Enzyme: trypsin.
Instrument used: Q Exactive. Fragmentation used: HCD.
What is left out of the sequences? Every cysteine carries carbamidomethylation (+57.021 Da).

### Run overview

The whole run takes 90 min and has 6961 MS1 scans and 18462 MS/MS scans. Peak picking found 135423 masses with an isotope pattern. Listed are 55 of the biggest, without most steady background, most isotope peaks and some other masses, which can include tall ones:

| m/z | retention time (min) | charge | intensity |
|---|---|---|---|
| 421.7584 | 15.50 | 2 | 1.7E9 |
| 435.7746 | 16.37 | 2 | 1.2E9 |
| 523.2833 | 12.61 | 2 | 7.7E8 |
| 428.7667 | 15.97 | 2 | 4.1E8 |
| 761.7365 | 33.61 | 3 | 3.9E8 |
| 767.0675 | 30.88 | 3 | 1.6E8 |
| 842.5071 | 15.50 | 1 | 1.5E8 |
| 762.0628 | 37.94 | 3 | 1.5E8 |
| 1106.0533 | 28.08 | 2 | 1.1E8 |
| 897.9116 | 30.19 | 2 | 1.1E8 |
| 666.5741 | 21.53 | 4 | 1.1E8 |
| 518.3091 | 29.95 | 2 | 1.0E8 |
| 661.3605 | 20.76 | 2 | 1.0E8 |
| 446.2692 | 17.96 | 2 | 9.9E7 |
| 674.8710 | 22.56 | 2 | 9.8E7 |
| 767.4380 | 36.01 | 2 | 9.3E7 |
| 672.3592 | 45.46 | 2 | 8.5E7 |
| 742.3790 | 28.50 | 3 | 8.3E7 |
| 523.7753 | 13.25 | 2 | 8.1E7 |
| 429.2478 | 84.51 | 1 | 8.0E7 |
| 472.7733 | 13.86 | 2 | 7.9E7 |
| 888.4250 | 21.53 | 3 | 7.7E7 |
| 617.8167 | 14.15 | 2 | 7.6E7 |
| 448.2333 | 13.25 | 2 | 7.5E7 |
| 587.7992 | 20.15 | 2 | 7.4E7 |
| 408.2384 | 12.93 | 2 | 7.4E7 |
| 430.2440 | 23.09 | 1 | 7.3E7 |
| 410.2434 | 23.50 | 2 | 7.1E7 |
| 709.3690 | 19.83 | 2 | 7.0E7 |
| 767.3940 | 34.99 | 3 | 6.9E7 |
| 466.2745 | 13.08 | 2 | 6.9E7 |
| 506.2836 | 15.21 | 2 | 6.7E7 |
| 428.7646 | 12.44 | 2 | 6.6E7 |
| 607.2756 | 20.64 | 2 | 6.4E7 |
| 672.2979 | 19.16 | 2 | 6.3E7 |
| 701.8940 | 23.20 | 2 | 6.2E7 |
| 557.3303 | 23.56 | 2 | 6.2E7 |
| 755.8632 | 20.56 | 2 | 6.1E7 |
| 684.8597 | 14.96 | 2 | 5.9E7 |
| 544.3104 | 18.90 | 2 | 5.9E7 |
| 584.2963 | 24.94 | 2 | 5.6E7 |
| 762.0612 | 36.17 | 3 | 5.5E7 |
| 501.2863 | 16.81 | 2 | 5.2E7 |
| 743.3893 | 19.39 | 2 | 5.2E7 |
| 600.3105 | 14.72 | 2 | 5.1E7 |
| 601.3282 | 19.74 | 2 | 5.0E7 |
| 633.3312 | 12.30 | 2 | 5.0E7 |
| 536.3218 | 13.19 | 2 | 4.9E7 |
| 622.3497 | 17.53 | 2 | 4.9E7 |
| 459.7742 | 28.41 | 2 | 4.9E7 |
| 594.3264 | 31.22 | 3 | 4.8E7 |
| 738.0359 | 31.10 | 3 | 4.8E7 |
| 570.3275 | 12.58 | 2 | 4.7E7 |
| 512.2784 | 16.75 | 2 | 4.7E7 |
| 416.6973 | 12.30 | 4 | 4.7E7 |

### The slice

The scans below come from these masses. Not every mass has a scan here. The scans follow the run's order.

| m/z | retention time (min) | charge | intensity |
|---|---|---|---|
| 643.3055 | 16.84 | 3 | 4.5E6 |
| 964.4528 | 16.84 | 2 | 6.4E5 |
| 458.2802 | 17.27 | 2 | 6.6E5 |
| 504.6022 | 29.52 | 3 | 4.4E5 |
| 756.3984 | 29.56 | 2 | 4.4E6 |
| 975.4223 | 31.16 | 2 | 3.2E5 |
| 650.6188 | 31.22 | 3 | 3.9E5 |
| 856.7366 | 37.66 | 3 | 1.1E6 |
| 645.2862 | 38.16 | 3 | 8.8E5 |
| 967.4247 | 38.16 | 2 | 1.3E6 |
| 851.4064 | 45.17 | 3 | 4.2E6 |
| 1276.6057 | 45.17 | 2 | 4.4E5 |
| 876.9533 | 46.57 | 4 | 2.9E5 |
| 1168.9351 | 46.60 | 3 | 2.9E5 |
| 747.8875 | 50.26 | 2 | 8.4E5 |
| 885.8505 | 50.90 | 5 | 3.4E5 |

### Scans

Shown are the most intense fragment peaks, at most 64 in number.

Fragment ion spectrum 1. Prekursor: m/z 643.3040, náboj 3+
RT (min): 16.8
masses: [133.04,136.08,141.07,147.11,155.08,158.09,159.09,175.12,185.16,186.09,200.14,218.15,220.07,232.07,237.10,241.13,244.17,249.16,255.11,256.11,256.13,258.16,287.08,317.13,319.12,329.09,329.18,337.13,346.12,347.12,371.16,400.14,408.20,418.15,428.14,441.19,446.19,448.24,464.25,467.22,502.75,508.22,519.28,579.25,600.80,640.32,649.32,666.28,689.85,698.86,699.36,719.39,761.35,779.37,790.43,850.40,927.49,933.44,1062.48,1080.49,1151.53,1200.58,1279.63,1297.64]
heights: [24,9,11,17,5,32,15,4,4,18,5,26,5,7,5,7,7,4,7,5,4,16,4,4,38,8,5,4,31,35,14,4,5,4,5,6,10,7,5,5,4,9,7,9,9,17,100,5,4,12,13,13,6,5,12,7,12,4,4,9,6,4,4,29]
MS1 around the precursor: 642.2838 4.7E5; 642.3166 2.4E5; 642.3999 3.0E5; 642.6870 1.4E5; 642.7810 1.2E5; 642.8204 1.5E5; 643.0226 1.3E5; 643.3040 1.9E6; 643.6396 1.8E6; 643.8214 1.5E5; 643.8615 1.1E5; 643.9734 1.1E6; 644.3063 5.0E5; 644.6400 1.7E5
Sequence: NACWVPGTDHASIATEAK
Confidence: confident, 99%
Matched peaks: y(13)++ 649.32 | int CW-CO 319.12 | int CW 347.12 | a(2)+ 158.09 | b(3)+ 346.12 | y(13)+ 1297.64 | y(2)+ 218.15 | immonium C(cam) 133.04 | b(2)+ 186.09 | y(13)-H2O++ 640.32 | y(1)+ 147.11 | immonium W 159.09 | int PGTD 371.16 | y(14)++ iso1 699.36 | y(7)+ 719.39 | y(9)+ 927.49 | y(14)++ 698.86 | y(8)+ 790.43 | int CWV 446.19 | int PGTDHA 579.25 | int PGTDH 508.22 | y(12)++ 600.80 | b(3)-NH3+ 329.09 | y(5)+ 519.28 | y(4)+ 448.24 | int AC 232.07 | y(2)-H2O+ 200.14 | y(3)-H2O+ 329.18 | y(9)++ 464.25 | int PG 155.08 | y(12)+ 1200.58 | int PGT 256.13 | y(14)-H2O++ 689.85 | y(13)-H2O+ 1279.63 | int ACW 418.15

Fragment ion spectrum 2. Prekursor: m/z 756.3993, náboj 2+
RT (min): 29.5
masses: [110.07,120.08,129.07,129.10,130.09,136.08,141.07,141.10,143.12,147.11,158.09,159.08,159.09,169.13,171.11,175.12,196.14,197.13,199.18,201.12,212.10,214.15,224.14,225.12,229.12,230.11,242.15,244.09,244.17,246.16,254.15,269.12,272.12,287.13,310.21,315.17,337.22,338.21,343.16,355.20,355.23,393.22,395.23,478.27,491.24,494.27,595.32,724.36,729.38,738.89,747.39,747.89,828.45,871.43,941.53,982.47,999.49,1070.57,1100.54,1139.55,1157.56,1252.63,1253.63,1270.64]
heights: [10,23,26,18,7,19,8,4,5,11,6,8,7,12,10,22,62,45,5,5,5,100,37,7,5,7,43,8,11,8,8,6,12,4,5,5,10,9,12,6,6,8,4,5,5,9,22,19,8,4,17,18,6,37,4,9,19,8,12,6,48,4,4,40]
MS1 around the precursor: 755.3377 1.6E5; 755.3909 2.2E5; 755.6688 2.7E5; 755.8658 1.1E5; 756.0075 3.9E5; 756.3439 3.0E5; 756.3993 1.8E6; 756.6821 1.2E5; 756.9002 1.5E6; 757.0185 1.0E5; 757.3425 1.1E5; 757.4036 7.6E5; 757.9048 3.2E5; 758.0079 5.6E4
Sequence: QIIGTQFETTFAR
Confidence: confident, 99%
Matched peaks: a(2)+ 214.15 | y(10)+ 1157.56 | b(2)+ 242.15 | y(11)+ 1270.64 | b(2)-H2O+ 224.14 | y(7)+ 871.43 | immonium F 120.08 | y(5)+ 595.32 | y(1)+ 175.12 | y(8)+ 999.49 | y(6)+ 724.36 | p-H2O++ iso1 747.89 | p-H2O++ 747.39 | y(9)+ 1100.54 | b(3)-H2O+ 337.22 | int IG 171.11 | b(3)-NH3+ 338.21 | y(4)+ 494.27 | y(8)-NH3+ 982.47 | int GT 159.08 | y(3)+ 393.22 | int GT-H2O 141.07 | y(2)+ 246.16 | b(2)-NH3+ 225.12 | int TQ 230.11 | int GTQ-H2O 269.12 | y(1)-NH3+ 158.09 | b(3)+ 355.23 | y(10)-H2O+ 1139.55 | int TQ-H2O 212.10 | y(8)-H2O++ 491.24 | int IG-CO 143.12 | b(4)-NH3+ 395.23 | int GTQ 287.13 | y(11)-H2O+ iso1 1253.63 | y(11)-H2O+ 1252.63

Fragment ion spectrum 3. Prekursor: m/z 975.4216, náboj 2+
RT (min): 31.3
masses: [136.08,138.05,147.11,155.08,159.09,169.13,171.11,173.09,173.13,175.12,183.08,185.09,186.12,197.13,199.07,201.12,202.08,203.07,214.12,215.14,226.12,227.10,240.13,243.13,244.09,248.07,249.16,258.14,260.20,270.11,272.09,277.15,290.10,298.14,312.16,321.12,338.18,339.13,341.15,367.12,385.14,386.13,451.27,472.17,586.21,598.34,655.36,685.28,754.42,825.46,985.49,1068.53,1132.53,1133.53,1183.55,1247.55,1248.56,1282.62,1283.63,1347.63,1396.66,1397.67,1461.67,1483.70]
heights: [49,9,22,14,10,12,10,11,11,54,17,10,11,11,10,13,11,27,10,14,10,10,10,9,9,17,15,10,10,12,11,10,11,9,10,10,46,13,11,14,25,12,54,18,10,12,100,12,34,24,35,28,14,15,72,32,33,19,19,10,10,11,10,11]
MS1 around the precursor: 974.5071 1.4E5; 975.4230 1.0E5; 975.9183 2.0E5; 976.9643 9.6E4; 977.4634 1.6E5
Sequence: EASDSNVDM(ox)CAVGFLYR
Confidence: confident, 99%
Matched peaks: y(5)+ 655.36 | y(10)-CH4SO+ 1183.55 | y(3)+ 451.27 | y(1)+ 175.12 | immonium Y 136.08 | y(2)+ 338.18 | y(8)+ 985.49 | y(6)+ 754.42 | y(10)+ iso1 1248.56 | y(10)+ 1247.55 | y(9)-CH4SO+ 1068.53 | int SD 203.07 | b(4)-H2O+ 385.14 | y(7)+ 825.46 | y(11)-CH4SO+ iso1 1283.63 | y(11)-CH4SO+ 1282.62 | b(5)-H2O+ 472.17 | b(2)-H2O+ 183.08 | int LY-CO 249.16 | y(9)+ iso1 1133.53 | y(9)+ 1132.53 | b(3)-H2O+ 270.11 | y(4)+ 598.34 | b(7)-H2O+ 685.28 | int SDS 290.10 | int SDS-H2O 272.09 | a(2)+ 173.09 | int SN 202.08 | y(13)-CH4SO+ 1483.70 | int NV-CO 186.12 | y(12)-CH4SO+ iso1 1397.67 | int AV 171.11 | y(12)-CH4SO+ 1396.66 | int LY 277.15 | b(6)-H2O+ 586.21 | int NV 214.12

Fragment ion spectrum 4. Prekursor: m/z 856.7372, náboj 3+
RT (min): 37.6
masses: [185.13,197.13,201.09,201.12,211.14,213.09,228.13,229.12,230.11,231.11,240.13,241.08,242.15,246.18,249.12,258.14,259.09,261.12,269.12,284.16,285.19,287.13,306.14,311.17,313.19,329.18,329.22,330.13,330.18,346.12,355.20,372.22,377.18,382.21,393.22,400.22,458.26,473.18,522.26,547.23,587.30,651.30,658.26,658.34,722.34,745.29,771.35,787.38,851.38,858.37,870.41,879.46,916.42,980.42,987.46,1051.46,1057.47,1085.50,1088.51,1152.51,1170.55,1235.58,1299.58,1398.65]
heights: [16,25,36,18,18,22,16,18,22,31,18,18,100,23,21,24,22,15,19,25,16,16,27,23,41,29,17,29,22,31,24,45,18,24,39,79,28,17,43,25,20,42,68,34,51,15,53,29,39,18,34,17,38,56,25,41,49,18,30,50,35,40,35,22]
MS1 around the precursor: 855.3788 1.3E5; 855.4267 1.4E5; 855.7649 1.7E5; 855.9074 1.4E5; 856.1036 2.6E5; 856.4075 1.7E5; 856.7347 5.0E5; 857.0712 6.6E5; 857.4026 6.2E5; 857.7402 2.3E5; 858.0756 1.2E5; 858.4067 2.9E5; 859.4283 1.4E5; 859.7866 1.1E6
Sequence: GLAASPGSACGQIVFTAEEAEEM(ox)VK
Confidence: confident, 99%
Matched peaks: b(3)+ 242.15 | b(5)+ 400.22 | y(8)+ 980.42 | y(6)+ 722.34 | y(10)+ 1152.51 | b(12)+ 1057.47 | a(5)+ 372.22 | y(4)+ 522.26 | y(5)+ 651.30 | b(4)+ 313.19 | y(9)+ 1051.46 | y(11)-CH4SO+ 1235.58 | y(3)+ 393.22 | y(7)+ 851.38 | y(8)-CH4SO+ 916.42 | b(13)+ 1170.55 | y(11)+ 1299.58 | y(6)-CH4SO+ 658.34 | int CGQ 346.12 | y(10)-CH4SO+ 1088.51 | int AEE 330.13 | y(7)-CH4SO+ 787.38 | y(4)-CH4SO+ 458.26 | y(9)-CH4SO+ 987.46 | b(5)-H2O+ 382.21 | y(2)+ 246.18 | y(12)+ 1398.65 | int AAS 230.11 | y(5)-CH4SO+ 587.30 | int PGSAC 473.18 | y(3)-CH4SO+ 329.22 | a(4)+ 285.19

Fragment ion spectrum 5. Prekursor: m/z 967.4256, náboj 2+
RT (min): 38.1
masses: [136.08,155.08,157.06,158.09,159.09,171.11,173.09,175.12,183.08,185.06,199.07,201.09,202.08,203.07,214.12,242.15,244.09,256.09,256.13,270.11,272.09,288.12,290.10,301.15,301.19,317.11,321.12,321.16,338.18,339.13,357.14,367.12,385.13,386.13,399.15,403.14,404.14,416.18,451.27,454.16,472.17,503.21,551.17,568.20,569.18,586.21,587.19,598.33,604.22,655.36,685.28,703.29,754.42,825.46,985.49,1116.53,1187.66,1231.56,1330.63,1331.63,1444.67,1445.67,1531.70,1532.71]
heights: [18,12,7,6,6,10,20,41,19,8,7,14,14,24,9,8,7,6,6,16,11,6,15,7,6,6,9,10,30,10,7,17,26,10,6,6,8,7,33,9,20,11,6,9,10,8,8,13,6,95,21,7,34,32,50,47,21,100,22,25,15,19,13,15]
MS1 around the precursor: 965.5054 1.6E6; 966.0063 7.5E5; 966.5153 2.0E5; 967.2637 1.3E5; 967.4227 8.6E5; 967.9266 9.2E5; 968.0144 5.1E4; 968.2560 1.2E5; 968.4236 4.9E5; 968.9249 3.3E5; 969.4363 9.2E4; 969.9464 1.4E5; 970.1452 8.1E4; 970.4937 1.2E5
Compared with scan 3, this peptide measures about 15.99 Da lighter. Shared peaks include that scan's y(1)+, y(2)+, y(3)+, y(4)+, y(5)+, y(6)+, y(7)+ and y(8)+. Moved by the same mass: scan 3's y(9)+ to 1116.53, y(10)+ to 1231.56.
Sequence: EASDSNVDMCAVGFLYR
Confidence: confident, 99%
Matched peaks: y(10)+ 1231.56 | y(5)+ 655.36 | y(8)+ 985.49 | y(9)+ 1116.53 | y(1)+ 175.12 | y(6)+ 754.42 | y(3)+ 451.27 | y(7)+ 825.46 | y(2)+ 338.18 | b(4)-H2O+ 385.13 | y(11)+ iso1 1331.63 | int SD 203.07 | y(11)+ 1330.63 | b(7)-H2O+ 685.28 | b(5)-H2O+ 472.17 | a(2)+ 173.09 | y(12)+ iso1 1445.67 | b(2)-H2O+ 183.08 | immonium Y 136.08 | b(3)-H2O+ 270.11 | int SDS 290.10 | y(13)+ iso1 1532.71 | y(12)+ 1444.67 | int SN 202.08 | b(2)+ 201.09 | y(13)+ 1531.70 | y(4)+ 598.33 | int SDS-H2O 272.09 | y(2)-NH3+ 321.16 | int AV 171.11 | int NV 214.12 | b(6)-H2O+ 586.21 | int SD-H2O 185.06 | int SDSN 404.14 | b(6)-NH3+ 587.19 | b(7)+ 703.29 | int DSNV 416.18 | int SNV 301.15 | y(1)-NH3+ 158.09 | b(6)+ 604.22 | b(3)+ 288.12 | int DSN 317.11 | b(4)+ 403.14

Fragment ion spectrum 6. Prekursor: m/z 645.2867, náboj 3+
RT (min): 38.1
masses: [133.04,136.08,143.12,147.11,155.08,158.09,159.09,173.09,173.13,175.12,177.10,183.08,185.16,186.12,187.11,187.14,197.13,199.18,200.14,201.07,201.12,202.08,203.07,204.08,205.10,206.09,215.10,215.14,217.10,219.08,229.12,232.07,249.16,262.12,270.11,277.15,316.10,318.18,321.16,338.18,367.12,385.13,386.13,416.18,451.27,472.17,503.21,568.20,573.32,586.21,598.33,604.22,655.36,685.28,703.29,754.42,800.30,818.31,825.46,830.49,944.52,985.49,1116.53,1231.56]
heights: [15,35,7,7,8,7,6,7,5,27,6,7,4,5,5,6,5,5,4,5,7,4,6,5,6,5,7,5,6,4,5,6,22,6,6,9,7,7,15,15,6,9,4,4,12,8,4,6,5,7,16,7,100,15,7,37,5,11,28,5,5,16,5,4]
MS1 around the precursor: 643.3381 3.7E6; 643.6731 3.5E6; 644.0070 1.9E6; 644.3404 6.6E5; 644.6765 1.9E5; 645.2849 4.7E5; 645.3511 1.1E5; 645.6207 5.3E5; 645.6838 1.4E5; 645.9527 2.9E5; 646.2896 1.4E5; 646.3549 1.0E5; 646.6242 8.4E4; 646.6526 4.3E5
Same neutral mass as scan 5, at another charge and at about the same time. The peaks in common include scan 5's y(3)+, y(4)+, y(5)+, y(6)+, y(7)+, y(8)+, y(9)+ and y(10)+.
Sequence: EASDSNVDMCAVGFLYR
Confidence: confident, 99%
Matched peaks: y(5)+ 655.36 | y(6)+ 754.42 | immonium Y 136.08 | y(7)+ 825.46 | y(1)+ 175.12 | int LY-CO 249.16 | y(8)+ 985.49 | y(4)+ 598.33 | immonium C(cam) 133.04 | y(2)+ 338.18 | b(7)-H2O+ 685.28 | y(2)-NH3+ 321.16 | y(3)+ 451.27 | b(8)+ 818.31 | b(4)-H2O+ 385.13 | int LY 277.15 | b(5)-H2O+ 472.17 | int GFL 318.18 | a(2)+ 173.09 | b(6)-H2O+ 586.21 | b(6)+ 604.22 | b(2)-H2O+ 183.08 | int VD 215.10 | b(7)+ 703.29 | y(1)-NH3+ 158.09 | int CA 232.07 | int GF 205.10 | int GF-CO 177.10 | int SD 203.07 | b(3)-H2O+ 270.11 | int CA-CO 204.08 | y(9)+ 1116.53 | int VD-CO 187.11 | b(8)-H2O+ 800.30 | int DSNV 416.18 | y(10)+ 1231.56 | int SN 202.08

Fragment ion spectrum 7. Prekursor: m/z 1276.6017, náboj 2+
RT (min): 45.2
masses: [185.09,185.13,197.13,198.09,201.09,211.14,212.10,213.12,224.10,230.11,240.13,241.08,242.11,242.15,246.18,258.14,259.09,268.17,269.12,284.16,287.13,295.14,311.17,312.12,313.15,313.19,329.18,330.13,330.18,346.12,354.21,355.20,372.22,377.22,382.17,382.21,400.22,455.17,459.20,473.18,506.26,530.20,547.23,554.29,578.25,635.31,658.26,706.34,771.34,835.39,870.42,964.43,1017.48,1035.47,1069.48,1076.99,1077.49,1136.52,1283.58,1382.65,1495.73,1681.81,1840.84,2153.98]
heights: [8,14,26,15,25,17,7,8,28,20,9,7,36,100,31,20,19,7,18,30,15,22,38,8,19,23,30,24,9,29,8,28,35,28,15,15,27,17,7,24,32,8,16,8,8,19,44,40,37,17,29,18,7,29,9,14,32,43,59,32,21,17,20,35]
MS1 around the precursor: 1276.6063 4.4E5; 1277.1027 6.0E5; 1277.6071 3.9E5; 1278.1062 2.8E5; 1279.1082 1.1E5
Relative to scan 4, the neutral mass is about 16.00 Da lighter. Shared peaks include scan 4's b(3)+, b(4)+, b(5)+ and y(2)+. Moved by the same mass: scan 4's y(3)+ to 377.22, y(4)+ to 506.26, y(5)+ to 635.31, y(6)+ to 706.34, y(7)+ to 835.39.
Sequence: GLAASPGSACGQIVFTAEEAEEMVK
Confidence: confident, 99%
Matched peaks: b(3)+ 242.15 | y(11)+ 1283.58 | y(10)+ 1136.52 | y(6)+ 706.34 | int SPG 242.11 | a(5)+ 372.22 | y(4)+ 506.26 | y(12)+ 1382.65 | y(20)++ iso1 1077.49 | y(2)+ 246.18 | int CGQ 346.12 | y(9)+ 1035.47 | y(3)+ 377.22 | int SPG-H2O 224.10 | b(5)+ 400.22 | int AEE 330.13 | int PGSAC 473.18 | b(4)+ 313.19 | y(13)+ 1495.73 | int AAS 230.11 | y(16)+ 1840.84 | y(5)+ 635.31 | int ASPG 313.15 | y(8)+ 964.43 | y(7)+ 835.39 | b(5)-H2O+ 382.21 | y(20)++ 1076.99 | int PGSACG 530.20 | b(7)+ 554.29 | int AEE-H2O 312.12 | int CGQI 459.20 | int AAS-H2O 212.10

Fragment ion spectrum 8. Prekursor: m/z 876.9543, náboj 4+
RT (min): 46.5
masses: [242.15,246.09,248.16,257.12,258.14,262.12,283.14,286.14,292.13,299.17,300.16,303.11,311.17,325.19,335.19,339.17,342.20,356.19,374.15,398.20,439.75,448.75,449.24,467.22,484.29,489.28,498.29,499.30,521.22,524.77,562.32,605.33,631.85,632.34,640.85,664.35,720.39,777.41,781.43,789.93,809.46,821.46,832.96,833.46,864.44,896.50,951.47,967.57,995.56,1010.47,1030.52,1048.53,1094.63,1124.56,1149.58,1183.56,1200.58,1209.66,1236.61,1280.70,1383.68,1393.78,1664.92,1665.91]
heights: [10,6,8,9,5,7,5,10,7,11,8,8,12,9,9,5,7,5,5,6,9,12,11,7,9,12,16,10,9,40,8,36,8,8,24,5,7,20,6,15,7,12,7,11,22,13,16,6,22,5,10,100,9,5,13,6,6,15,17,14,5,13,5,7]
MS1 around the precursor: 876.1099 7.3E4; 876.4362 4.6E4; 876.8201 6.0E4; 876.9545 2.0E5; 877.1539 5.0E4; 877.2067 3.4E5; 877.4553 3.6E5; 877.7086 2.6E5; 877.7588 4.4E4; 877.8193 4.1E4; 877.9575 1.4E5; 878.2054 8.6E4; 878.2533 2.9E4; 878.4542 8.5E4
Sequence: TLGARPVNSVVDALQGAVAGMNFSTPSSGGTLNSTK
Confidence: confident, 99%
Matched peaks: y(11)+ 1048.53 | y(11)++ 524.77 | b(12)++ 605.33 | b(13)++ 640.85 | b(10)+ 995.56 | y(9)+ 864.44 | y(8)+ 777.41 | y(13)+ 1236.61 | y(10)+ 951.47 | b(10)++ 498.29 | b(16)++ 789.93 | b(12)+ 1209.66 | b(13)+ 1280.70 | y(12)+ 1149.58 | b(9)+ 896.50 | b(14)+ 1393.78 | b(9)++ 448.75 | int PVN 311.17 | b(10)-H2O++ 489.28 | y(4)+ 449.24 | int LQG 299.17 | y(11)-H2O+ 1030.52 | b(5)+ 499.30 | int VDA 286.14 | int LQ 242.15 | b(9)-H2O++ 439.75 | b(4)-H2O+ 325.19 | b(11)+ 1094.63 | int QGA 257.12 | y(3)+ 335.19 | b(13)-NH3++ 632.34 | int GMN 303.11 | y(2)+ 248.16 | y(5)+ 562.32 | int DAL 300.16 | b(13)-H2O++ 631.85 | int NF 262.12 | b(8)+ 809.46 | y(7)+ 720.39 | int MN 246.09 | int PVNS 398.20 | a(10)+ 967.57 | y(14)+ 1383.68 | int QGAV 356.19 | int AGMN 374.15

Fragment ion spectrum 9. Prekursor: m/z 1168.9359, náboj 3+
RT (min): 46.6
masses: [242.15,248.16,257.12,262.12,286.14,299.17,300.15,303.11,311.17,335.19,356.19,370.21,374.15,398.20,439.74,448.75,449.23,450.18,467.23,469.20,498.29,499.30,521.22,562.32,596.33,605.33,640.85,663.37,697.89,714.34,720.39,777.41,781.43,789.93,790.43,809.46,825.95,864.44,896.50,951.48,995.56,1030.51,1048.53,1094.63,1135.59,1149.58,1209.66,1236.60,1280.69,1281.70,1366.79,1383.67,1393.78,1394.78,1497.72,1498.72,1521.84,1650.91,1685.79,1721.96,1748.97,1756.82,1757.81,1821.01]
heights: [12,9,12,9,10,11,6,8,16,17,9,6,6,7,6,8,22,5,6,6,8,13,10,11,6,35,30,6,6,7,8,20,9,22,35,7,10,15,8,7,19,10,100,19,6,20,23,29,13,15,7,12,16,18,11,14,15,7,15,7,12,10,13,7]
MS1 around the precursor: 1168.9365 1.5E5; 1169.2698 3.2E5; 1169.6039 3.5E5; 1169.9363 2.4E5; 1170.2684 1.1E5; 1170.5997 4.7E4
The same neutral mass as scan 8, in a different charge state and at about the same time. The peaks in common include scan 8's y(7)+, y(8)+, y(9)+, y(10)+, y(11)+, y(12)+, y(13)+ and y(14)+.
Sequence: TLGARPVNSVVDALQGAVAGMNFSTPSSGGTLNSTK
Confidence: confident, 99%
Matched peaks: y(11)+ 1048.53 | b(12)++ 605.33 | b(16)++ iso1 790.43 | b(13)++ 640.85 | y(13)+ 1236.60 | b(12)+ 1209.66 | y(4)+ 449.23 | b(16)++ 789.93 | y(8)+ 777.41 | y(12)+ 1149.58 | b(11)+ 1094.63 | b(10)+ 995.56 | b(14)+ iso1 1394.78 | y(3)+ 335.19 | int PVN 311.17 | b(14)+ 1393.78 | b(13)+ iso1 1281.70 | y(17)+ 1685.79 | y(9)+ 864.44 | b(15)+ 1521.84 | y(15)+ iso1 1498.72 | b(13)+ 1280.69 | y(18)+ iso1 1757.81 | b(5)+ 499.30 | y(14)+ 1383.67 | int LQ 242.15 | int QGA 257.12 | b(18)+ 1748.97 | int LQG 299.17 | y(5)+ 562.32 | y(15)+ 1497.72 | y(11)-H2O+ 1030.51 | y(18)+ 1756.82 | int VDA 286.14 | b(16)-NH3++ 781.43 | int NF 262.12 | y(2)+ 248.16 | int QGAV 356.19 | b(10)++ 498.29 | b(9)++ 448.75 | int GMN 303.11 | b(9)+ 896.50 | y(7)+ 720.39 | int PVNS 398.20 | y(10)+ 951.48 | b(8)+ 809.46 | int ALQG 370.21 | b(9)-H2O++ 439.74 | int AGMN 374.15 | int DAL 300.15 | y(6)+ 663.37 | int GMNF 450.18

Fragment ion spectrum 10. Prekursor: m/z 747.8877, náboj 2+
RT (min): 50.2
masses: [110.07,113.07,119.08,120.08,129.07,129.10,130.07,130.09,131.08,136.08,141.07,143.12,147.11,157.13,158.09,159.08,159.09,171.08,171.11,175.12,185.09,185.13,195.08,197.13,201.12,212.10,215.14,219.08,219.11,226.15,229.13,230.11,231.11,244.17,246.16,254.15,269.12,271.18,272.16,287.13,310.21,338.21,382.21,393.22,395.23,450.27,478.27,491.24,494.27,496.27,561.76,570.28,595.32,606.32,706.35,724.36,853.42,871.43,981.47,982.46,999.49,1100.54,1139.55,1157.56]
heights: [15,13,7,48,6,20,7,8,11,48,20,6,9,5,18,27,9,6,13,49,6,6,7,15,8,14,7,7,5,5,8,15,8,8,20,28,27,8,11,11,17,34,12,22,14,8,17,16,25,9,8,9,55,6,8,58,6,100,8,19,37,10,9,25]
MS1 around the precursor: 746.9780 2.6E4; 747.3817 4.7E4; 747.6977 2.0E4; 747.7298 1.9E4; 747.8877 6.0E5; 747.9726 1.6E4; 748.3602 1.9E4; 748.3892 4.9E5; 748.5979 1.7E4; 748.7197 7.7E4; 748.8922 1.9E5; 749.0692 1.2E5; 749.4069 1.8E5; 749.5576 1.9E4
Against scan 2, the neutral mass is about 17.02 Da lighter. The peaks in common include that scan's y(3)+, y(4)+, y(5)+, y(6)+, y(7)+, y(8)+, y(9)+ and y(10)+. Shifted by that mass: that scan's b(3)+ to 338.21.
Sequence: (pyro)-QIIGTQFETTFAR
Confidence: confident, 99%
Matched peaks: y(7)+ 871.43 | y(6)+ 724.36 | y(5)+ 595.32 | y(1)+ 175.12 | immonium F 120.08 | y(8)+ 999.49 | b(3)+ 338.21 | int IGT-H2O 254.15 | int GTQ-H2O 269.12 | int GT 159.08 | y(10)+ 1157.56 | y(4)+ 494.27 | y(3)+ 393.22 | y(2)+ 246.16 | int GT-H2O 141.07 | y(8)-NH3+ 982.46 | y(1)-NH3+ 158.09 | b(5)-H2O+ 478.27 | a(3)+ 310.21 | y(8)-H2O++ 491.24 | int TQ 230.11 | a(2)+ 197.13 | b(4)+ 395.23 | int TQ-H2O 212.10 | int IG 171.11 | int GTQ 287.13 | int GT-CO 131.08 | int IGT 272.16 | y(9)+ 1100.54 | y(10)-H2O+ 1139.55 | b(5)+ 496.27 | y(10)-H2O++ 570.28 | y(2)-NH3+ 229.13 | y(8)-H2O+ 981.47 | y(6)-H2O+ 706.35 | b(6)-H2O+ 606.32 | y(7)-H2O+ 853.42 | int IG-CO 143.12 | int FA 219.11

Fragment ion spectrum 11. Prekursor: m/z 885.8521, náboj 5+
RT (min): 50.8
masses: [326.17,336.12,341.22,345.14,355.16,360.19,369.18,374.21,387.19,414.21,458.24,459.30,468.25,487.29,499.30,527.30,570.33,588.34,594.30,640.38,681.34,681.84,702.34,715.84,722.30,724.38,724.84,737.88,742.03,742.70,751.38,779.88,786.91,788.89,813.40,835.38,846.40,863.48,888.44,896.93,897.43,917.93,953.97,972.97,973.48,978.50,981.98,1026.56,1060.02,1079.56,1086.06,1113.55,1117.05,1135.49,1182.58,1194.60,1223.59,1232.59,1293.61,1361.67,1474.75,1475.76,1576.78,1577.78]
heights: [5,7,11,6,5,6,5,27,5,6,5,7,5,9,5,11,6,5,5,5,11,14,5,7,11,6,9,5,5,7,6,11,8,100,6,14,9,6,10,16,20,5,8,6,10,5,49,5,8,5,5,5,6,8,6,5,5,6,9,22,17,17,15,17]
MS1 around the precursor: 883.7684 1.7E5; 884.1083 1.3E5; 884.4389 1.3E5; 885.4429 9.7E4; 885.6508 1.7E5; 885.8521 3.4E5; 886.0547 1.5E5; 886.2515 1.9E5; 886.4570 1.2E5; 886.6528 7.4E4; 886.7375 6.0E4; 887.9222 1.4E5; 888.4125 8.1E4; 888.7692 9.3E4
Sequence: LLNWIKEEYGDIPIYITENGVGLTDPGVEDTDRIFYHK isolated at M+2
Confidence: likely, 65%
Could also be: LLNWIKEEYGDIPIYITEN(deam)GVGLTDPGVEDTDRIFYHK isolated at M+1 - unlikely, 20%
Matched peaks (best match): y(13)++ 788.89 | y(17)++ 981.98 | int PIY 374.21 | b(11)+ 1361.67 | y(15)++ iso1 897.43 | y(13)+ iso1 1577.78 | b(12)+ iso1 1475.76 | b(12)+ 1474.75 | y(15)++ 896.93 | y(13)+ 1576.78 | b(11)++ iso1 681.84 | b(4)+ 527.30 | b(3)+ 341.22 | b(11)++ 681.34 | y(13)-H2O++ 779.88 | y(17)-NH3++ 973.48 | y(14)++ 846.40 | int IPIY 487.29 | y(19)++ 1060.02 | int YGD 336.12 | y(17)-H2O++ 972.97 | int LNW 414.21 | y(6)+ 863.48 | int TEN 345.14 | y(20)++ 1117.05 | b(5)+ 640.38 | a(4)+ 499.30 | y(8)+ 1079.56 | y(4)+ 594.30 | b(12)++ 737.88 | y(22)-NH3++ 1223.59 | int DPGV 369.18 | y(9)+ 1194.60 | int PIYIT 588.34 | int KEE 387.19 | b(8)+ 1026.56 | int DIP 326.17

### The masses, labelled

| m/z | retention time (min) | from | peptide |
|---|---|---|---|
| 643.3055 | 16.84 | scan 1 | NACWVPGTDHASIATEAK |
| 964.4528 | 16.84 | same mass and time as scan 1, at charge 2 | NACWVPGTDHASIATEAK |
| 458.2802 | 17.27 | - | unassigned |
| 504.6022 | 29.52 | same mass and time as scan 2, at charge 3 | QIIGTQFETTFAR |
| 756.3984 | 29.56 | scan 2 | QIIGTQFETTFAR |
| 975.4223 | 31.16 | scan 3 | EASDSNVDM(ox)CAVGFLYR |
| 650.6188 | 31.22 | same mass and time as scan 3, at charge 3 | EASDSNVDM(ox)CAVGFLYR |
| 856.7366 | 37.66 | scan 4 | GLAASPGSACGQIVFTAEEAEEM(ox)VK |
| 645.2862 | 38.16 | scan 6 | EASDSNVDMCAVGFLYR |
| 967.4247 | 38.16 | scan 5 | EASDSNVDMCAVGFLYR |
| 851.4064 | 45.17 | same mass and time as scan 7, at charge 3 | GLAASPGSACGQIVFTAEEAEEMVK |
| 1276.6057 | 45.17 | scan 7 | GLAASPGSACGQIVFTAEEAEEMVK |
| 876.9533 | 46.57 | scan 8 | TLGARPVNSVVDALQGAVAGMNFSTPSSGGTLNSTK |
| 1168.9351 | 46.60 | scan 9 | TLGARPVNSVVDALQGAVAGMNFSTPSSGGTLNSTK |
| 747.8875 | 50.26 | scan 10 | (pyro)-QIIGTQFETTFAR |
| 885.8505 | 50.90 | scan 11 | LLNWIKEEYGDIPIYITENGVGLTDPGVEDTDRIFYHK isolated at M+2 (uncertain) |